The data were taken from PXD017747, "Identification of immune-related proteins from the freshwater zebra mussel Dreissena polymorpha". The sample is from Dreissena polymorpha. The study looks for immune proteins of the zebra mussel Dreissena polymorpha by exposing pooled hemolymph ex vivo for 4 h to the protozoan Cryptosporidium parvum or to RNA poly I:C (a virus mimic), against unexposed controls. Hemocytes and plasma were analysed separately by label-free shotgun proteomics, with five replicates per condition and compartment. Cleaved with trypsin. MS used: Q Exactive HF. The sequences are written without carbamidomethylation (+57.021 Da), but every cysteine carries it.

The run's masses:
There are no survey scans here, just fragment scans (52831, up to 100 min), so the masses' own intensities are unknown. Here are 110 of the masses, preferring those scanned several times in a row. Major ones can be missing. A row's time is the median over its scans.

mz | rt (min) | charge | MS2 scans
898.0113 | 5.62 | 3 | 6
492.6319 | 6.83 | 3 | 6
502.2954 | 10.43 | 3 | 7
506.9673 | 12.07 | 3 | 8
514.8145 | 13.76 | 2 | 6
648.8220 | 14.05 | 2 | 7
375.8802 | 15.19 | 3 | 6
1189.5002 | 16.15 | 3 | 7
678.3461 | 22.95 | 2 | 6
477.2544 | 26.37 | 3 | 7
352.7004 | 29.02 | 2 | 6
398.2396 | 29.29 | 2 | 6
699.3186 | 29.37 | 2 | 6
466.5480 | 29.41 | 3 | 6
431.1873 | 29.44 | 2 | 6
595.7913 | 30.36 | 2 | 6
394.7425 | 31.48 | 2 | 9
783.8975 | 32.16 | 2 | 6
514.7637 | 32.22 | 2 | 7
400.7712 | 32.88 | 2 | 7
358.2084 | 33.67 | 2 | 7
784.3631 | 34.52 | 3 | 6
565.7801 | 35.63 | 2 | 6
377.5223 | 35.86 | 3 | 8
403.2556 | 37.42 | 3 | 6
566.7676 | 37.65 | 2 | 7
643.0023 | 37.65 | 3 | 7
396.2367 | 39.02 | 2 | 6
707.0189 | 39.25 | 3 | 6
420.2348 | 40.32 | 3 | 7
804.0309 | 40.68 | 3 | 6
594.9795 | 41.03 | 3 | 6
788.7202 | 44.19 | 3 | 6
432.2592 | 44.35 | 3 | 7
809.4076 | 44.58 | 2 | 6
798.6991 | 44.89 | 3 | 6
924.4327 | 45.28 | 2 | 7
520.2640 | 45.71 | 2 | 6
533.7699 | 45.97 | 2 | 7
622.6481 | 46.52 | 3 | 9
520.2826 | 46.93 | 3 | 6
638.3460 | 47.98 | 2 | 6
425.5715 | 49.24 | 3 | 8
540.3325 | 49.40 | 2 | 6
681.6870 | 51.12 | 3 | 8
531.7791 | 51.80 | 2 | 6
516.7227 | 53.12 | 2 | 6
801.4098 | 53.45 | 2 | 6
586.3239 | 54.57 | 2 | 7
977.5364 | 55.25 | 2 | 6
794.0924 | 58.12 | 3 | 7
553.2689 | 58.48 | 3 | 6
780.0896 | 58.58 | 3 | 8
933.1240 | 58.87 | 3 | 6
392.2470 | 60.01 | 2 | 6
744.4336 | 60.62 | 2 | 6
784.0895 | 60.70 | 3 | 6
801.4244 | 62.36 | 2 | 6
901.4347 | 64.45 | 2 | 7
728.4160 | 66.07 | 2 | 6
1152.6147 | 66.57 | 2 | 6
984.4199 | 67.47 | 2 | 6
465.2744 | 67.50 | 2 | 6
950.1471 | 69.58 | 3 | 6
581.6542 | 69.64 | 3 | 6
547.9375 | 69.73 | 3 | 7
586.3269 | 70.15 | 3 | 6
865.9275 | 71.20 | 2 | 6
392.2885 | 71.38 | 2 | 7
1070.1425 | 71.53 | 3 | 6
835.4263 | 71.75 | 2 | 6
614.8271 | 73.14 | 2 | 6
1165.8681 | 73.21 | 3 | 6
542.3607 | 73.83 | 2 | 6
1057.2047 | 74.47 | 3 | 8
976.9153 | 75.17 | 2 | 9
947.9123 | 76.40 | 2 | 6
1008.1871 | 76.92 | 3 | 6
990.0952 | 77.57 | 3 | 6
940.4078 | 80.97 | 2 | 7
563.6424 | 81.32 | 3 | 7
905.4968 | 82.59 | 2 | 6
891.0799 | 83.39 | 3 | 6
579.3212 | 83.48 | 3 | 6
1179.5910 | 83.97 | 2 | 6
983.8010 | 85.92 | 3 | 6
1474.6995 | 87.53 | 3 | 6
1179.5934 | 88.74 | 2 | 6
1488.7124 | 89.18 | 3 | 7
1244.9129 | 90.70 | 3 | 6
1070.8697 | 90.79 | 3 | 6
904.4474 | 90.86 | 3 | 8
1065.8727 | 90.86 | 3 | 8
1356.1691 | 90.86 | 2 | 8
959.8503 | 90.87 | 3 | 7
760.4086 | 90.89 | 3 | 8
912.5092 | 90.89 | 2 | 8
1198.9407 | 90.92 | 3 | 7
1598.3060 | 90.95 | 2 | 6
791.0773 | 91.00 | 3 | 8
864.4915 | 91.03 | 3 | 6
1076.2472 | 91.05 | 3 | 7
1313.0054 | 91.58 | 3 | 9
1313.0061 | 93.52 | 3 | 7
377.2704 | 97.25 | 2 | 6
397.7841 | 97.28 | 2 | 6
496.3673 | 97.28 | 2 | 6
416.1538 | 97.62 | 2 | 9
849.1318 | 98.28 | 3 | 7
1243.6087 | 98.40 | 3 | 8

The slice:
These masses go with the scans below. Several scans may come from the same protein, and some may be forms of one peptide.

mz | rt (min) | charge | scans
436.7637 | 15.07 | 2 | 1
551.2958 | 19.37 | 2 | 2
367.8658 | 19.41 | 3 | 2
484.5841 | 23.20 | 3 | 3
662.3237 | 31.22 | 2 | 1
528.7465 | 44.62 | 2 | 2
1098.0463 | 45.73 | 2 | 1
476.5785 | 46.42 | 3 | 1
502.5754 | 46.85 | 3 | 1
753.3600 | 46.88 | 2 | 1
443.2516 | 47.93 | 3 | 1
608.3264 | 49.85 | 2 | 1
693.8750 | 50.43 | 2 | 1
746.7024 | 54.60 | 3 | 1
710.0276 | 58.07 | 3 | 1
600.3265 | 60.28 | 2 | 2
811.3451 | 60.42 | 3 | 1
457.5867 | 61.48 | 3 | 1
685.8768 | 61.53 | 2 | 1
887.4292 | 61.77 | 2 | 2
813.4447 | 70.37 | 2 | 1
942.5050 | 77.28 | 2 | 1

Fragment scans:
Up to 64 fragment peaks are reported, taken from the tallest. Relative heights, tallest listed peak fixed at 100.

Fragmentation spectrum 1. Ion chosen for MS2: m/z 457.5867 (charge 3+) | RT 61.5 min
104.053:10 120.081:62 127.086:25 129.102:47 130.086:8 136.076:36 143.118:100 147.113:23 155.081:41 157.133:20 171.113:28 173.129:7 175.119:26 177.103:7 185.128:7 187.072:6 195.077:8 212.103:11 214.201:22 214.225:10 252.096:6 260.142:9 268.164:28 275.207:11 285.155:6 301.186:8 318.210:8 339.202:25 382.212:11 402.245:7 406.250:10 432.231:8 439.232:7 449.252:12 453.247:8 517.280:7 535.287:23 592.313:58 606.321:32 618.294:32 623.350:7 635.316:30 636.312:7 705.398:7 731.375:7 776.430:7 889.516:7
Peak labels: a2 143.118, y11-NH3++ 592.313, y1-H2O 129.102, internal PG 155.081, b7-NH3 606.321, y5-NH3 618.294, y5 635.316, b2 171.113, internal PGL 268.164, internal PG-CO 127.086, internal PGLA 339.202, b6-NH3 535.287, y1 147.113, internal LA-CO 157.133, y3 449.252, internal NP 212.103, b4 382.212, imm M 104.053, y2-NH3 301.186, y2 318.210, y1-NH3 130.086, y3-NH3 432.231, b7 623.350, internal LA 185.128, b5 439.232, y6-NH3 731.375, b9-NH3 776.430, internal GE 187.072, b3 285.155
Best candidate: GLNPGLAIGEMK[Carbamyl]K
ID confidence: very low
Could also be: nothing close

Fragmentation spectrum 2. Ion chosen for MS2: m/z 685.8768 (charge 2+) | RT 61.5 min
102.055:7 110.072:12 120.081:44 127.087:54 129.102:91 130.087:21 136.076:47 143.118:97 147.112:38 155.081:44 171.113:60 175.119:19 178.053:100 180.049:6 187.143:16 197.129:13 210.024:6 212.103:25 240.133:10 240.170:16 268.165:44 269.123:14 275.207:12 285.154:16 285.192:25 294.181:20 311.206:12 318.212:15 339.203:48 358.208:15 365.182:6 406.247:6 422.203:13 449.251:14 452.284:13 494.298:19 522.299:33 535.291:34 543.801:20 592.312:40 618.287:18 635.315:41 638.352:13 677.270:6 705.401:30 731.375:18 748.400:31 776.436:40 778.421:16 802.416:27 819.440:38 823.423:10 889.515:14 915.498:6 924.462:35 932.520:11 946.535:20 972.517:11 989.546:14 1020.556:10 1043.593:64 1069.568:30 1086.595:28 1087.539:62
Peak labels: a2 143.118, y1-H2O 129.102, b2 171.113, internal PGLA 339.203, internal PGL 268.165, y5 635.315, y11-NH3++ 592.312, y1 147.112, y7 819.440, b6-NH3 535.291, y6 748.400, y10-NH3 1069.568, y10 1086.595, y7-NH3 802.416, y1-NH3 130.087, y10++ 543.801, y5-NH3 618.287, y6-NH3 731.375, b3 285.154, y2 318.212, y9 989.546, internal NPG 269.123, y3 449.251, internal PGLAI 452.284, b5-NH3 422.203, y9-NH3 972.517, y8 932.520, imm E 102.055, y8-NH3 915.498, b4-NH3 365.182
Best candidate: GLNPGLAIGEMK[Carbamyl]K
ID confidence: high
Could also be: nothing close

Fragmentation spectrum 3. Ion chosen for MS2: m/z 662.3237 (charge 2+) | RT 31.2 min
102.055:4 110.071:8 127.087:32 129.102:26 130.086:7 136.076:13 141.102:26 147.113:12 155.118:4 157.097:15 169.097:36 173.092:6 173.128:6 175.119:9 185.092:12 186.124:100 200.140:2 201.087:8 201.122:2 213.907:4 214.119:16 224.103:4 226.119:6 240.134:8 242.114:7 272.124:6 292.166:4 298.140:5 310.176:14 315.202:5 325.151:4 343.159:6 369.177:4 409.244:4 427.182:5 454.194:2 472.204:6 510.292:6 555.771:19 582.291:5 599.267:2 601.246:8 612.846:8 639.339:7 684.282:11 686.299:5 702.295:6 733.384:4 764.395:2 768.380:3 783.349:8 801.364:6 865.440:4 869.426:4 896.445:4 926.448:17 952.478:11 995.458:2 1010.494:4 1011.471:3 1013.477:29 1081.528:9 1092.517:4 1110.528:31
Peak labels: a2 186.124, y10 1110.528, y9 1013.477, y1-H2O 129.102, y10++ 555.771, y8 926.448, b2 214.119, internal PS-CO 157.097, y2 310.176, imm Y 136.076, y1 147.113, internal PS 185.092, internal PSGTEE 601.246, y5 639.339, y1-NH3 130.086, internal PSG 242.114, y4 510.292, internal TV-CO 173.128, internal PSGTE 472.204, internal PSGT 343.159, y10-H2O 1092.517, y3 409.244, internal PSG-H2O 224.103, y7 869.426, imm E 102.055, y2-H2O 292.166, y6 768.380, internal TV 201.122, y9-H2O 995.458
Best candidate: NVPSGTEETVYK
ID confidence: very high
Could also be: nothing close

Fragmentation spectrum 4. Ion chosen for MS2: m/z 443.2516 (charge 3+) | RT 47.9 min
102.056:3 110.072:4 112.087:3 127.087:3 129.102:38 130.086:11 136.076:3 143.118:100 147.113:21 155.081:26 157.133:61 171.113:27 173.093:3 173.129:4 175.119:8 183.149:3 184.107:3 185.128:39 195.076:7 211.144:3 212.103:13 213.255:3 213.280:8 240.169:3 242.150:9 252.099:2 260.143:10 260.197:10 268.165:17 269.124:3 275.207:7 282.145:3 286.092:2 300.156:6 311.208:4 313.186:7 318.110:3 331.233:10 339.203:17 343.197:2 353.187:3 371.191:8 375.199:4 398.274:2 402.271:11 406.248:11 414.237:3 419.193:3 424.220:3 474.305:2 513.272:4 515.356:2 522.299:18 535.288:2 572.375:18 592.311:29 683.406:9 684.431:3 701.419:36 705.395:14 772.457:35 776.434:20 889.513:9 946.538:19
Against scan 2, the neutral mass is about 43.01 Da lighter. Recurring here: scan 2's b2 and y1. Shifted by that mass: that scan's y2 to 275.207, y3 to 406.248, y5 to 592.311, y6 to 705.395, y7 to 776.434.
Peak labels: a2 143.118, y1-H2O 129.102, y5 592.311, b2 171.113, y1 147.113, y7 776.434, y9 946.538, y10++ 522.299, internal PGL 268.165, internal PGLA 339.203, y6 705.395, y3 406.248, y1-NH3 130.086, internal GLA 242.150, y8 889.513, internal AIGE 371.191, y2 275.207, internal IGE 300.156, internal GEM 318.110, imm E 102.056, internal NPG 269.124, internal IGE-H2O 282.145, y4 535.288
Best candidate: GLNPGLAIGEMKK
ID confidence: very high
Could also be: nothing close

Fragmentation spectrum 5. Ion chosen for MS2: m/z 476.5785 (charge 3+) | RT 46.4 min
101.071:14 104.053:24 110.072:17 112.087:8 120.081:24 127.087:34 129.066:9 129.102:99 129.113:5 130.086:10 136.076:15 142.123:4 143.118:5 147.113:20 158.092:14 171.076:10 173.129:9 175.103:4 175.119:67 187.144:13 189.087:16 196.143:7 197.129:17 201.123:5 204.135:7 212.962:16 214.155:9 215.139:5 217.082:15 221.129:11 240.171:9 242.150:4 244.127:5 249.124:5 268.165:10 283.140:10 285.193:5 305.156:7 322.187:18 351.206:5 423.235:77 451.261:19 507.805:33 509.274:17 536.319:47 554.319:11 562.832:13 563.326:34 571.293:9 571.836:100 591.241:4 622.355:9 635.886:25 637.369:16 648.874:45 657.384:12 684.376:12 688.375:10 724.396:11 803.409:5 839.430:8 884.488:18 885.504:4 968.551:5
Peak labels: y3 423.235, y1 175.119, y4 536.319, imm F 120.081, imm M 104.053, y2 322.187, y5 637.369, y1-NH3 158.092, y6 724.396, b5-H2O 571.293, y7 839.430, imm R-NH3 112.087, y2-NH3 305.156, imm R 129.113
Best candidate: IKDTMDSTLTFR
ID confidence: very high
Could also be: nothing close

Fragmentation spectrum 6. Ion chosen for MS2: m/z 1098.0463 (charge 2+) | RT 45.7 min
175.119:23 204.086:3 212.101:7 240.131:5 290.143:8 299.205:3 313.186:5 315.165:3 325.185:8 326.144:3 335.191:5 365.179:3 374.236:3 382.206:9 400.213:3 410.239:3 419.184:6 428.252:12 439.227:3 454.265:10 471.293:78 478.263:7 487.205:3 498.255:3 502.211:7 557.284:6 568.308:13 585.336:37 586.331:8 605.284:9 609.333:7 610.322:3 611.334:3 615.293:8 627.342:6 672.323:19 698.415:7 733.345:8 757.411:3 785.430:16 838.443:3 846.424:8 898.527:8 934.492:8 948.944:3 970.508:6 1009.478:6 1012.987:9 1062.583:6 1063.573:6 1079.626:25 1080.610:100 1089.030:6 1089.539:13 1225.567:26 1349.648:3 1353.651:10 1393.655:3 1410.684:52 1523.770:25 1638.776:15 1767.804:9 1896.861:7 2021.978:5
Peak labels: y12 1410.684, y10 1225.567, y13 1523.770, y1 175.119, b6 672.323, y14 1638.776, parent-NH3++ 1089.539, b4 428.252, y11 1353.651, y17++ 1012.987, y5 605.284, y15 1767.804, y7 846.424, y6 733.345, y2 290.143, internal KEED 502.211, y16 1896.861, b9 970.508, y8 1009.478, parent-H2O++ 1089.030, b5 557.284, y3 419.184, b4-H2O 410.239, y12-NH3 1393.655, b12 1349.648, internal GKE 315.165, y16++ 948.944, b3 299.205
Best candidate: GIKEEDIGKESYLQSVEDR
ID confidence: very high
Could also be: nothing close

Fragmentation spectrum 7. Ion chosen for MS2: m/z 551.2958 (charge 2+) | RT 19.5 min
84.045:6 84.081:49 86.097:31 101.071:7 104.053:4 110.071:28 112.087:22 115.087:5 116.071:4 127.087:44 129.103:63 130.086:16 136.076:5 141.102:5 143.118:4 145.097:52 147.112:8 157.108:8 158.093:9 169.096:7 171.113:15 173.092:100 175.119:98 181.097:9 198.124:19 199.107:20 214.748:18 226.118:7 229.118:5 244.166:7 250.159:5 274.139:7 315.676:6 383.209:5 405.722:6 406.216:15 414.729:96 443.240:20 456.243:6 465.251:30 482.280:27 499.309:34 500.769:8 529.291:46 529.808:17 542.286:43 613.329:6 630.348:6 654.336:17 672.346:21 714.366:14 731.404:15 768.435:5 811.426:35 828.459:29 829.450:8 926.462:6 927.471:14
Peak labels: b2 173.092, y1 175.119, y7++ 414.729, a2 145.097, parent-H2O++ 542.286, y7-NH3 811.426, y4 499.309, y8++ 465.251, y7 828.459, y4-NH3 482.280, imm R-NH3 112.087, internal TP 199.107, internal PTMPAR 654.336, y7-NH3++ 406.216, internal TP-CO 171.113, y6 731.404, b9 927.471, y6-NH3 714.366, y1-NH3 158.093, internal TP-H2O 181.097, y1-H2O 157.108, y9++ 500.769, b3 274.139, internal PA 169.096, y8-H2O++ 456.243, y5++ 315.676, y5-NH3 613.329, y7-H2O++ 405.722, y5 630.348, internal PA-CO 141.102, imm M 104.053
Best candidate: TATPTMPARR
ID confidence: very high
Could also be: nothing close

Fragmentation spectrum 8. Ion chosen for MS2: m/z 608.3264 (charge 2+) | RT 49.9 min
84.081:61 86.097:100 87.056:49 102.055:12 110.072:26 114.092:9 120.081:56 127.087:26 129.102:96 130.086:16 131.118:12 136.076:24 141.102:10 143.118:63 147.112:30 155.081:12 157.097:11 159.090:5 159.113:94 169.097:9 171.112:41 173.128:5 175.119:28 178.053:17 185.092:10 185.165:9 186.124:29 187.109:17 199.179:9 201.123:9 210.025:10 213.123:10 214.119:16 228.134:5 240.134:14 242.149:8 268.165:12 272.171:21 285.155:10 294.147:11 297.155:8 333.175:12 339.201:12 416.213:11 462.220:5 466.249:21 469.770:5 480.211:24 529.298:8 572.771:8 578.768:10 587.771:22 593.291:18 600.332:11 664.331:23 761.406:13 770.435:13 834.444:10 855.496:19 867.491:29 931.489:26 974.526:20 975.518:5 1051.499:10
Compared with scan 4, the neutral mass is about 112.09 Da lighter. Shared peaks include scan 4's b2 and y1. Moved by the same mass: that scan's y3 to 294.147 (y2 here), y5 to 480.211 (y4 here), y6 to 593.291 (y5 here), y7 to 664.331 (y6 here), y9 to 834.444 (y8 here).
Peak labels: imm L/I 86.097, y1-H2O 129.102, a2 143.118, imm K-NH3 84.081, imm N 87.056, b2 171.112, y1 147.112, y9-CH4SO 867.491, y9 931.489, y4 480.211, y6 664.331, y9++ 466.249, y5 593.291, y1-NH3 130.086, y8-CH4SO 770.435, imm E 102.055, internal PGLA 339.201, internal PGL 268.165, y6-CH4SO 600.332, y4-CH4SO 416.213, y2 294.147, y8 834.444, b3 285.155, y5-CH4SO 529.298, internal GLA 242.149
Best candidate: GLNPGLAIGEM[Oxidation]K
ID confidence: very high
Could also be: nothing close

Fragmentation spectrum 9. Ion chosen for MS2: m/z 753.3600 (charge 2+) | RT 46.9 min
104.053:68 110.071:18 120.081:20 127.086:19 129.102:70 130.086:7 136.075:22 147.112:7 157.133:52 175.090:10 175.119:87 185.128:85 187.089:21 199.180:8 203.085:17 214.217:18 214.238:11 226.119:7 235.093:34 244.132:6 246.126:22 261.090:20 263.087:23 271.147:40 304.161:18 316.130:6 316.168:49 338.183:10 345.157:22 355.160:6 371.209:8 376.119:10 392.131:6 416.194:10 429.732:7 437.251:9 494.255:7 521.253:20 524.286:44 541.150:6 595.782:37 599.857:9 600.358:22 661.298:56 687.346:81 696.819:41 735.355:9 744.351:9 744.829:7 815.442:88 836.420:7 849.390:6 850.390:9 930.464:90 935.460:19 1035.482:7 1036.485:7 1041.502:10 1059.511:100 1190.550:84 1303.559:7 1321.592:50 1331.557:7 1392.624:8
Peak labels: y8 1059.511, y7 930.464, y6 815.442, y1 175.119, b2 185.128, y9 1190.550, y5 687.346, imm M 104.053, y10++ 661.298, a2 157.133, y10 1321.592, b3 316.168, y4 524.286, y11++ 696.819, y9++ 595.782, internal MM-CO 235.093, internal MM 263.087, imm Y 136.075, internal ME 261.090, y8-H2O++ 521.253, internal AM 203.085, internal MED 376.119, internal AM-CO 175.090, y2 338.183, y8-H2O 1041.502, y3 437.251, parent-H2O++ 744.351, y11 1392.624, internal MME 392.131
Best candidate: LAMMEDKYSVYR
ID confidence: very high
Could also be: nothing close

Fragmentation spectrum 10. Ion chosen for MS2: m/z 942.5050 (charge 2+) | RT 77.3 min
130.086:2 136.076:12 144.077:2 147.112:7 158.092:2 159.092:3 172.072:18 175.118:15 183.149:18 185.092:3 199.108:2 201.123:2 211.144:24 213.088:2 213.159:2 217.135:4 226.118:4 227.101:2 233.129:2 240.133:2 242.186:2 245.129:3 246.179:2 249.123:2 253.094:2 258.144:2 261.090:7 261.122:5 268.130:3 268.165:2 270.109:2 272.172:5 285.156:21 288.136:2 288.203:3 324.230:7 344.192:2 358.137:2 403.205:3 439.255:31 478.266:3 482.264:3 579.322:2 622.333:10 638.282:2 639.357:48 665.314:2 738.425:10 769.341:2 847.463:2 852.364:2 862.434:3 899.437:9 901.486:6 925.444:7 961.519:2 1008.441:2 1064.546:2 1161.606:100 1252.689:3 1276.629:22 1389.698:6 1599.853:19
Peak labels: y10 1161.606, y6 639.357, internal PLID 439.255, internal LP 211.144, y11 1276.629, b3 285.156, y14 1599.853, internal LP-CO 183.149, b2 172.072, y1 175.118, imm Y 136.076, y6-NH3 622.333, y7 738.425, internal LPL 324.230, y8 901.486, internal PY 261.122, b3-NH3 268.130, b5-NH3 478.266, internal DP-CO 185.092, y9 1064.546, internal DP 213.088, a2 144.077, internal GLP 268.165, internal PY-CO 233.129, y1-NH3 158.092
Best candidate: NGLPLIDPYYVPPGNVR
ID confidence: very high
Could also be: nothing close

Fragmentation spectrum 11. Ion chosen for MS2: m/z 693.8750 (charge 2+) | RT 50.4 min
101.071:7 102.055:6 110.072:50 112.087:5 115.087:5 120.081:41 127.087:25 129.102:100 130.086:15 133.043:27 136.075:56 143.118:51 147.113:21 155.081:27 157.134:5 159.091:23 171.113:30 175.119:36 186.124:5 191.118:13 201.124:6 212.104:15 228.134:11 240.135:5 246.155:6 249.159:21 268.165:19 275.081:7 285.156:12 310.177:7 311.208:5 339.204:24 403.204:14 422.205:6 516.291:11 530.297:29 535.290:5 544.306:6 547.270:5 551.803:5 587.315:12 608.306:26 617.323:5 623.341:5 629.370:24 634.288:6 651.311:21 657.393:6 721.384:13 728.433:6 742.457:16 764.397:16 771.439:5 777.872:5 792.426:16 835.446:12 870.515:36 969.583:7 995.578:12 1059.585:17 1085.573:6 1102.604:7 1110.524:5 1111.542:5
Compared with scan 2, the neutral mass is about 16.00 Da heavier. Recurring here: scan 2's b2, b3 and y1. Shifted by that mass, divided by the ion's charge: scan 2's y5 to 651.311, y6 to 764.397, y7 to 835.446, y10 to 1102.604, y10++ to 551.803.
Peak labels: y1-H2O 129.102, a2 143.118, b2 171.113, y4-CH4SO 530.297, internal PGLA 339.204, y5 651.311, y1 147.113, internal PGL 268.165, y6 764.397, y1-NH3 130.086, y7 835.446, y5-CH4SO 587.315, b3 285.156, y10 1102.604, y10-NH3 1085.573, imm E 102.055, b5-NH3 422.205, y5-NH3 634.288, y7-CH4SO 771.439, y10++ 551.803, b7 623.341, b6-NH3 535.290
Best candidate: GLNPGLAIGEM[Oxidation]K[Carbamyl]K
ID confidence: high
Could also be: nothing close

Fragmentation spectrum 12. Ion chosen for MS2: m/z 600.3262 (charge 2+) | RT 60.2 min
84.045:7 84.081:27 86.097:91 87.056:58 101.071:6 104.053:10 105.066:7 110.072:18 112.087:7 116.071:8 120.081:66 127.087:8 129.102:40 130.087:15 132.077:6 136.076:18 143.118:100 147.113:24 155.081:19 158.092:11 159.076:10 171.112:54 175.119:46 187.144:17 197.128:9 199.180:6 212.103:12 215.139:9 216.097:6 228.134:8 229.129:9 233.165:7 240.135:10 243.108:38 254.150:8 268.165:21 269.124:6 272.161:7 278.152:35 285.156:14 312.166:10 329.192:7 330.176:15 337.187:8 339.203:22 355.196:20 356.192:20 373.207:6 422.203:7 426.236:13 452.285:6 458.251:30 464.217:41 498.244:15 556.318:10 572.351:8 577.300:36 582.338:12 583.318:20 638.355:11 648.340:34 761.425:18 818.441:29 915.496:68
Relative to scan 8, this peptide measures about 16.00 Da lighter. Recurring here: scan 8's b2, b3 and y1. Shifted by that mass: that scan's y2 to 278.152, y4 to 464.217, y5 to 577.300, y6 to 648.340, y8 to 818.441.
Peak labels: a2 143.118, imm L/I 86.097, y9 915.496, imm N 87.056, b2 171.112, y4 464.217, y1-H2O 129.102, y5 577.300, y2 278.152, y6 648.340, y9++ 458.251, y8 818.441, imm K-NH3 84.081, y1 147.113, internal PGLA 339.203, internal PGL 268.165, internal PG 155.081, y7 761.425, y1-NH3 130.087, b3 285.156, internal NP 212.103, imm M 104.053, internal PG-CO 127.087, internal LN 228.134, imm E-H2O 84.045, b5-NH3 422.203, internal PGLAI 452.285, internal NPG 269.124
Best candidate: GLNPGLAIGEMK
ID confidence: very high
Could also be: nothing close

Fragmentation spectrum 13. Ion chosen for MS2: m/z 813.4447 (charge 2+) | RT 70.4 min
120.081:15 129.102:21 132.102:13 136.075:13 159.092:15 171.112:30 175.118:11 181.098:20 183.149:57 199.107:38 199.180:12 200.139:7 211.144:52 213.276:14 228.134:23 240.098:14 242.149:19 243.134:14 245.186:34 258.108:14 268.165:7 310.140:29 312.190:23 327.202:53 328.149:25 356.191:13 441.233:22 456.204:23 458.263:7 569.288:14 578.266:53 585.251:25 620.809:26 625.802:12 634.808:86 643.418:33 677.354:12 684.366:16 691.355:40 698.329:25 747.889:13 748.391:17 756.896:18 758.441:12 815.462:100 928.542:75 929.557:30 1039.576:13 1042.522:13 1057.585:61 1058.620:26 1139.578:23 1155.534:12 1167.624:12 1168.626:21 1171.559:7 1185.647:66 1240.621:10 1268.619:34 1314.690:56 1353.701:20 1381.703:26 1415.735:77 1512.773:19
Peak labels: y7 815.462, b11++ 634.808, y12 1415.735, y8 928.542, y10 1185.647, y9 1057.585, a2 183.149, y11 1314.690, b2 211.144, b12++ 691.355, internal PT 199.107, b11 1268.619, y2 245.186, y5 643.418, internal IG 171.112, internal PTE-H2O 310.140, b12 1381.703, internal PTE 328.149, b6 698.329, internal PTEQE 585.251, b10 1139.578, b3 312.190, b4 441.233, y10-NH3 1168.626, a12 1353.701, internal PT-H2O 181.098, y13 1512.773, y13++ 756.896, y13-NH3++ 748.391, internal EI 243.134, internal EQ 258.108, b5 569.288, internal EQ-H2O 240.098, b13++ 747.889, y9-H2O 1039.576, y1 132.102, y10-H2O 1167.624, y6 758.441, b11-H2O++ 625.802, a11 1240.621
Best candidate: LPTEQEIGDREIII
ID confidence: very high
Could also be: nothing close

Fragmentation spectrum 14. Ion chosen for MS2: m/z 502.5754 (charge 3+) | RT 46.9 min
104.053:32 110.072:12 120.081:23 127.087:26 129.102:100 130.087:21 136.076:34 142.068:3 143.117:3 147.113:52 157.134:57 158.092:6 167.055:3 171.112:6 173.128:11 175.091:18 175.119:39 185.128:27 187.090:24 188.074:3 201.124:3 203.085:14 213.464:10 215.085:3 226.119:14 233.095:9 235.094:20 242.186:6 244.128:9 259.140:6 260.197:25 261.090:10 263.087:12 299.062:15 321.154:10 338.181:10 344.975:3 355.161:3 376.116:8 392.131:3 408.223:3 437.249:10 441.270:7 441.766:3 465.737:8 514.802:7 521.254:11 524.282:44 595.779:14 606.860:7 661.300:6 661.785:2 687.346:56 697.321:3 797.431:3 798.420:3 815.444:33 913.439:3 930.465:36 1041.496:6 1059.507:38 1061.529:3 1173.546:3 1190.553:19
The same neutral mass as scan 9, at another charge and at about the same time. Shared peaks include that scan's y4, y5, y6, y7, y8, y9, y9++ and y10++.
Peak labels: a2 157.134, y5 687.346, y4 524.282, y1 175.119, y8 1059.507, y7 930.465, imm Y 136.076, y6 815.444, imm M 104.053, b2 185.128, internal MM-CO 235.094, y9 1190.553, internal AM-CO 175.091, y9++ 595.779, internal AM 203.085, internal MM 263.087, y8-H2O++ 521.254, y2 338.181, y2-NH3 321.154, y3 437.249, internal ME 261.090, internal ME-CO 233.095, internal DK 244.128, internal MED 376.116, y7++ 465.737, y1-NH3 158.092, y8-H2O 1041.496, y10++ 661.300, y6-NH3 798.420, internal MME 392.131, y7-NH3 913.439, y6-H2O 797.431, y6++ 408.223
Best candidate: LAMMEDKYSVYR
ID confidence: very high
Could also be: nothing close

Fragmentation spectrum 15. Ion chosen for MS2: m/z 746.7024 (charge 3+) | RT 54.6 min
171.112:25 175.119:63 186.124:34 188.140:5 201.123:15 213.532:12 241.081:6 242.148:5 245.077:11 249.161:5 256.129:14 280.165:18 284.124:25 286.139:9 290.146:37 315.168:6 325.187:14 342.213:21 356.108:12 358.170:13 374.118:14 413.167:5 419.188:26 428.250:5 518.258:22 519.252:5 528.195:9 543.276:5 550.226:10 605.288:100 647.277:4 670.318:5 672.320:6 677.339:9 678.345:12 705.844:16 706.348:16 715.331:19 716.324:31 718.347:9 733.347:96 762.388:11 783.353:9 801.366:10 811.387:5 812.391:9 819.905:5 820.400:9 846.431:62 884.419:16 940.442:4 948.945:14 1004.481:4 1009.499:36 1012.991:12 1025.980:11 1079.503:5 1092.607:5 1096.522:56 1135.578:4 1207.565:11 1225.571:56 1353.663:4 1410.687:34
Compared with scan 6, this peptide measures about 43.01 Da heavier. Shared peaks include that scan's y5, y6, y7, y8, y10, y11, y12 and y16++. Shifted by that mass: scan 6's b3 to 342.213, b6 to 715.331.
Peak labels: y5 605.288, y6 733.347, y1 175.119, y7 846.431, y10 1225.571, y9 1096.522, y2 290.146, y8 1009.499, y12 1410.687, internal GK 186.124, y6-NH3 716.324, y3 419.188, b2 171.112, y4 518.258, b3 342.213, b6 715.331, y12++ iso1 706.348, y15++ 884.419, y12++ 705.844, y16++ 948.945, b3-NH3 325.187, internal EED 374.118, b6++ 358.170, internal EED-H2O 356.108, y13++ 762.388, internal ED 245.077, y17-NH3++ 1025.980, y10-H2O 1207.565, y11++ 677.339, y14++ iso1 820.400, internal DIG 286.139, internal GKE 315.168, internal IGKE 428.250, internal IK[Carbamyl]EE 543.276, y14++ 819.905, b7-NH3 811.387, y9-NH3 1079.503, internal LQ 242.148, y11 1353.663
Best candidate: GIK[Carbamyl]EEDIGKESYLQSVEDR
ID confidence: high
Could also be: nothing close

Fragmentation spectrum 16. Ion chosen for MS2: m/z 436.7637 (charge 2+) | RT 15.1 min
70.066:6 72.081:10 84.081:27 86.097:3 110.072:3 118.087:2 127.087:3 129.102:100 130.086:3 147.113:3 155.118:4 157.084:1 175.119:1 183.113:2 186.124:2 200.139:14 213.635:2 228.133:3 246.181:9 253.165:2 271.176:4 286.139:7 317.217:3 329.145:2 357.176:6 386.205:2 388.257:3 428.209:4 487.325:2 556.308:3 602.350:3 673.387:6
Peak labels: imm K-NH3 84.081, b2 200.139, imm V 72.081, y2 246.181, internal ADV 286.139, internal ADVA 357.176, y7 673.387, b3 271.176, y3 317.217, y4 388.257, b6 556.308, y6 602.350, y1 118.087, b2-NH3 183.113, b4 386.205, y5 487.325, b3-H2O 253.165
Best candidate: AKADVAAKV
ID confidence: very high
Could also be: nothing close

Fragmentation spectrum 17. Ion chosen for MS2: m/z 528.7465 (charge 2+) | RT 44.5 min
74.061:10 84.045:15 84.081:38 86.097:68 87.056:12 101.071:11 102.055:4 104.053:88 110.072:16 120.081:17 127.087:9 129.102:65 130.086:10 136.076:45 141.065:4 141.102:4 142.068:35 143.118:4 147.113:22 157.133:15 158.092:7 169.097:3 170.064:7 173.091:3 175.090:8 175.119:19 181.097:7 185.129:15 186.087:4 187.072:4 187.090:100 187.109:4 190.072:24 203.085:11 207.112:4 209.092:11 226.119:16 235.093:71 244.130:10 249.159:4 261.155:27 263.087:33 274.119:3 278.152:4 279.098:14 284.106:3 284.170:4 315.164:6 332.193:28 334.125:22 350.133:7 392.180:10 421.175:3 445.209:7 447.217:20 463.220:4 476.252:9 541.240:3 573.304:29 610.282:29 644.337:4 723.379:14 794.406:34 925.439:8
Peak labels: imm M 104.053, a2 235.093, imm L/I 86.097, y1-H2O 129.102, imm Y 136.076, imm K-NH3 84.081, y7 794.406, b2 263.087, b5 610.282, y3 332.193, y2 261.155, b3 334.125, y1 147.113, b4 447.217, internal AL-CO 157.133, internal AL 185.129, internal YD 279.098, y6 723.379, imm N 87.056, internal MA 203.085, y1-NH3 130.086, internal LYD 392.180, y2-NH3 244.130, y8 925.439, internal MA-CO 175.090, internal AN-CO 158.092, internal YDA 350.133, y3-NH3 315.164, internal AN 186.087, y8++ 463.220, internal DA 187.072
Best candidate: MMALYDANK
ID confidence: very high
Could also be: nothing close

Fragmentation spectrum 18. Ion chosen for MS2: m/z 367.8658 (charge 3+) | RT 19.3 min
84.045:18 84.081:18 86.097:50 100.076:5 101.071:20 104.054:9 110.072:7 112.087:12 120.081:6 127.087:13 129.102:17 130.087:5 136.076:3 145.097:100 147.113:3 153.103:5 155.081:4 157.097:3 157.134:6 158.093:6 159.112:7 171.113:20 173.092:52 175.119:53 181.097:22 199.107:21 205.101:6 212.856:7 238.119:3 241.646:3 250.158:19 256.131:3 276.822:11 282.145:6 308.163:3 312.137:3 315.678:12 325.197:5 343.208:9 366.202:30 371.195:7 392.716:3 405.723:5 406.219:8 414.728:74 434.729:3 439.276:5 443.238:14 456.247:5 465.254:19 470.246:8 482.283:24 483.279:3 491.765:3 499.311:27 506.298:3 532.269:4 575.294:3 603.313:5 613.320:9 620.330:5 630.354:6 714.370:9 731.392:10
Same neutral mass as scan 7, at another charge and at about the same time. The peaks in common include that scan's b2, y1, y4, y5, y5++, y6, y7++ and y8++.
Peak labels: a2 145.097, y7++ 414.728, y1 175.119, b2 173.092, y6++ 366.202, y4 499.311, y4-NH3 482.283, internal TP-H2O 181.097, internal TP 199.107, internal TP-CO 171.113, y8++ 465.254, y4++ 250.158, imm R-NH3 112.087, y5++ 315.678, y7+++ 276.822, y6 731.392, y6-NH3 714.370, imm M 104.054, y5-NH3 613.320, y7-NH3++ 406.219, b4 371.195, y5 630.354, y1-NH3 158.093, y7-H2O++ 405.723, internal PAR 325.197, y8-H2O++ 456.247, b2-H2O 155.081, y4-NH3++ 241.646, b3-H2O 256.131, y9-H2O++ 491.765
Best candidate: TATPTMPARR
ID confidence: very high
Could also be: nothing close

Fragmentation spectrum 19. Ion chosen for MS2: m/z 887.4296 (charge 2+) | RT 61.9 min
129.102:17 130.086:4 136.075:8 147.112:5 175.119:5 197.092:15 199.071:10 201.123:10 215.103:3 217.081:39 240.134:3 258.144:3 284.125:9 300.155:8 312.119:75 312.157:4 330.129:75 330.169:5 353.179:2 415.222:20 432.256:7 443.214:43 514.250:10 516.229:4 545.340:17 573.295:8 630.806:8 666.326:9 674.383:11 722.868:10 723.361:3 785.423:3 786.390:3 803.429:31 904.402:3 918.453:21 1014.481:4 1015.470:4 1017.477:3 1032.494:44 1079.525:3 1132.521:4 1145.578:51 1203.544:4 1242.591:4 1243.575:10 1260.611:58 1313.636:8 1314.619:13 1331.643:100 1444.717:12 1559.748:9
Peak labels: y11 1331.643, b3 330.129, b3-H2O 312.119, y10 1260.611, y9 1145.578, y8 1032.494, b4 443.214, internal TD 217.081, y6 803.429, y7 918.453, y4 545.340, y1-H2O 129.102, b2-H2O 197.092, y11-NH3 1314.619, y12 1444.717, y5 674.383, b5 514.250, y12++ 722.868, y10-NH3 1243.575, internal TD-H2O 199.071, y11++ 666.326, y13 1559.748, y11-H2O 1313.636, y9++ 573.295, y10++ 630.806, internal DIA 300.155, y3 432.256, y1 147.112, y1-NH3 130.086, y8-NH3 1015.470, y8-H2O 1014.481, y10-H2O 1242.591, b2 215.103, y2-H2O 258.144
Best candidate: [Acetyl]-ATDIADLNDEELREK
ID confidence: very high
Could also be: nothing close

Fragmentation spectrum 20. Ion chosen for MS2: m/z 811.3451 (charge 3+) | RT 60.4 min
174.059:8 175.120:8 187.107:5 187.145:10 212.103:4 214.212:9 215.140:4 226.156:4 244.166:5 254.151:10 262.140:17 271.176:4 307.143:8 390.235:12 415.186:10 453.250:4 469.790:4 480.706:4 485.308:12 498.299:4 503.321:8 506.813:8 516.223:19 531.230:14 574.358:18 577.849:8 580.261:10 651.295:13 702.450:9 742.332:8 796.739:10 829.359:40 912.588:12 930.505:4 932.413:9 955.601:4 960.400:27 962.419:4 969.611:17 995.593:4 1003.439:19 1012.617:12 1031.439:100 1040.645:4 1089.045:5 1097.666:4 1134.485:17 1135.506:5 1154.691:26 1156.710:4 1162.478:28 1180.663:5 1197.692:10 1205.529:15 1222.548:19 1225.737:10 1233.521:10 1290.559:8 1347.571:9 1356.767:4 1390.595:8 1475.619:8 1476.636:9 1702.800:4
Peak labels: y11 1222.548, y11-NH3 1205.529, y5 651.295, y4 580.261, y2 307.143
Best candidate: EGICGSCAM[Oxidation]NIGGENTLACLCK via the M+1 peak
ID confidence: low
Could also be: nothing close

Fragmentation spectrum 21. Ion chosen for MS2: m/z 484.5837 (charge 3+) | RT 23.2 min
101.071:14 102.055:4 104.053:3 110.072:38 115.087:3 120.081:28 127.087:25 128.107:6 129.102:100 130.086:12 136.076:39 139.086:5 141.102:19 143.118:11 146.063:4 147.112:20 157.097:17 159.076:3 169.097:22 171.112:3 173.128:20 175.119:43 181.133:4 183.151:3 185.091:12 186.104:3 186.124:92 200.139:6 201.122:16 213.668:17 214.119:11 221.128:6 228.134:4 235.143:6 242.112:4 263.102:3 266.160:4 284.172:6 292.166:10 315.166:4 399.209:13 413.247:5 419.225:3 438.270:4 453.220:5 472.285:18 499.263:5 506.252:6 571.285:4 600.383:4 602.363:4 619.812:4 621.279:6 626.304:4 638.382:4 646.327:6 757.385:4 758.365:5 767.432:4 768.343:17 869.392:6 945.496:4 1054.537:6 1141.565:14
Relative to scan 3, this peptide measures about 128.10 Da heavier. Recurring here: that scan's b2 and y1. Moved by the same mass: that scan's y2 to 438.270 (y3 here), y4 to 638.382 (y5 here), y5 to 767.432 (y6 here), y8 to 1054.537 (y9 here), y9 to 1141.565 (y10 here).
Peak labels: y1-H2O 129.102, a2 186.124, imm Y 136.076, y1 147.112, y10 1141.565, y1-NH3 130.086, b2 214.119, y9 1054.537, y8++ 499.263, y11++ 619.812, y5 638.382, y6 767.432, imm E 102.055, y3 438.270, internal PSG 242.112, y10++ 571.285
Best candidate: NVPSGTEETVYKK
ID confidence: very high
Could also be: nothing close

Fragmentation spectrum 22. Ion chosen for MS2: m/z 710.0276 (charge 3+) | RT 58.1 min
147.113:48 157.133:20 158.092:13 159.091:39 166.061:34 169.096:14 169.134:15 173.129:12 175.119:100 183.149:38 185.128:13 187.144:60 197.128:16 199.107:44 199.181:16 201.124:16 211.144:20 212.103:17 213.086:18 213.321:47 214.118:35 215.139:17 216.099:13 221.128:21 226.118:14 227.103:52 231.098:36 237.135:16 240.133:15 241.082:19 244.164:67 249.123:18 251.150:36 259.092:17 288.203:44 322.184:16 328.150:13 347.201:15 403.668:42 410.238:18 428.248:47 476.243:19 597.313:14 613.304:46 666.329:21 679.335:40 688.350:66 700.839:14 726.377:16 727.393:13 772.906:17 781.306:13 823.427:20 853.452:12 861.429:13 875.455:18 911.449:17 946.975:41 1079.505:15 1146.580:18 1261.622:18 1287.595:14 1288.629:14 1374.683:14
Peak labels: no assignments
Best candidate: unidentified

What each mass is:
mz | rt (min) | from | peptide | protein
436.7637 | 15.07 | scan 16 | AKADVAAKV | Succinate dehydrogenase [ubiquinone] iron-sulfur subunit, mitochondrial (A0A9D4JRV0)
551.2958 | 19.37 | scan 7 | TATPTMPARR | LEM domain-containing protein (A0A9D4GS33)
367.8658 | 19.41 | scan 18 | TATPTMPARR | LEM domain-containing protein (A0A9D4GS33)
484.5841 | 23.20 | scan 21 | NVPSGTEETVYKK | LEM domain-containing protein (A0A9D4GS33)
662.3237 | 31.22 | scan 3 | NVPSGTEETVYK | LEM domain-containing protein (A0A9D4GS33)
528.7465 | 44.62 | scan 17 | MMALYDANK | Succinate dehydrogenase [ubiquinone] iron-sulfur subunit, mitochondrial (A0A9D4JRV0)
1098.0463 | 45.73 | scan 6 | GIKEEDIGKESYLQSVEDR | Succinate dehydrogenase [ubiquinone] iron-sulfur subunit, mitochondrial (A0A9D4JRV0)
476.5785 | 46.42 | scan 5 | IKDTMDSTLTFR | Succinate dehydrogenase [ubiquinone] iron-sulfur subunit, mitochondrial (A0A9D4JRV0)
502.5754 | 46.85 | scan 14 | LAMMEDKYSVYR | Succinate dehydrogenase [ubiquinone] iron-sulfur subunit, mitochondrial (A0A9D4JRV0)
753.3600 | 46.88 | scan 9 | LAMMEDKYSVYR | Succinate dehydrogenase [ubiquinone] iron-sulfur subunit, mitochondrial (A0A9D4JRV0)
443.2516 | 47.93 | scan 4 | GLNPGLAIGEMKK | Succinate dehydrogenase [ubiquinone] iron-sulfur subunit, mitochondrial (A0A9D4JRV0)
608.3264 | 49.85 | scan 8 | GLNPGLAIGEM[Oxidation]K | Succinate dehydrogenase [ubiquinone] iron-sulfur subunit, mitochondrial (A0A9D4JRV0)
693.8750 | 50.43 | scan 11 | GLNPGLAIGEM[Oxidation]K[Carbamyl]K | Succinate dehydrogenase [ubiquinone] iron-sulfur subunit, mitochondrial (A0A9D4JRV0)
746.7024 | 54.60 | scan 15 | GIK[Carbamyl]EEDIGKESYLQSVEDR | Succinate dehydrogenase [ubiquinone] iron-sulfur subunit, mitochondrial (A0A9D4JRV0)
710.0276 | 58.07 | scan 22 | unassigned | -
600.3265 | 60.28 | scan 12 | GLNPGLAIGEMK | Succinate dehydrogenase [ubiquinone] iron-sulfur subunit, mitochondrial (A0A9D4JRV0)
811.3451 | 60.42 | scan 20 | EGICGSCAM[Oxidation]NIGGENTLACLCK via the M+1 peak (uncertain) | Succinate dehydrogenase [ubiquinone] iron-sulfur subunit, mitochondrial (A0A9D4JRV0), if the peptide is right
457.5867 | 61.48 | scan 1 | GLNPGLAIGEMK[Carbamyl]K (only a guess) | Succinate dehydrogenase [ubiquinone] iron-sulfur subunit, mitochondrial (A0A9D4JRV0), if the peptide is right
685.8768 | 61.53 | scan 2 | GLNPGLAIGEMK[Carbamyl]K | Succinate dehydrogenase [ubiquinone] iron-sulfur subunit, mitochondrial (A0A9D4JRV0)
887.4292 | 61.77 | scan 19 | [Acetyl]-ATDIADLNDEELREK | LEM domain-containing protein (A0A9D4GS33)
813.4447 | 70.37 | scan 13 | LPTEQEIGDREIII | NADH dehydrogenase [ubiquinone] 1 beta subcomplex subunit 11, mitochondrial (A0A9D4S814)
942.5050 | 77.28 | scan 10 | NGLPLIDPYYVPPGNVR | NADH dehydrogenase [ubiquinone] 1 beta subcomplex subunit 11, mitochondrial (A0A9D4S814)

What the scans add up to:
- Scans 2, 4, 5, 6, 8, 9, 11, 12, 14, 15, 16 and 17: 7 peptides of Succinate dehydrogenase [ubiquinone] iron-sulfur subunit, mitochondrial (DPMN_124049, A0A9D4JRV0). These scans cover residues 76-87, 157-175, 229-240, 254-275 and 278-286 of its 286 residues. Scans 1 and 20 may belong here too.
- Scans 3, 7, 18, 19 and 21: 4 peptides of LEM domain-containing protein (DPMN_122197, A0A9D4GS33). These scans cover residues 2-16 and 117-139 of its 195 residues.
- Scans 10 and 13: 2 peptides of NADH dehydrogenase [ubiquinone] 1 beta subcomplex subunit 11, mitochondrial (DPMN_017305, A0A9D4S814). These scans cover residues 136-166 of its 166 residues.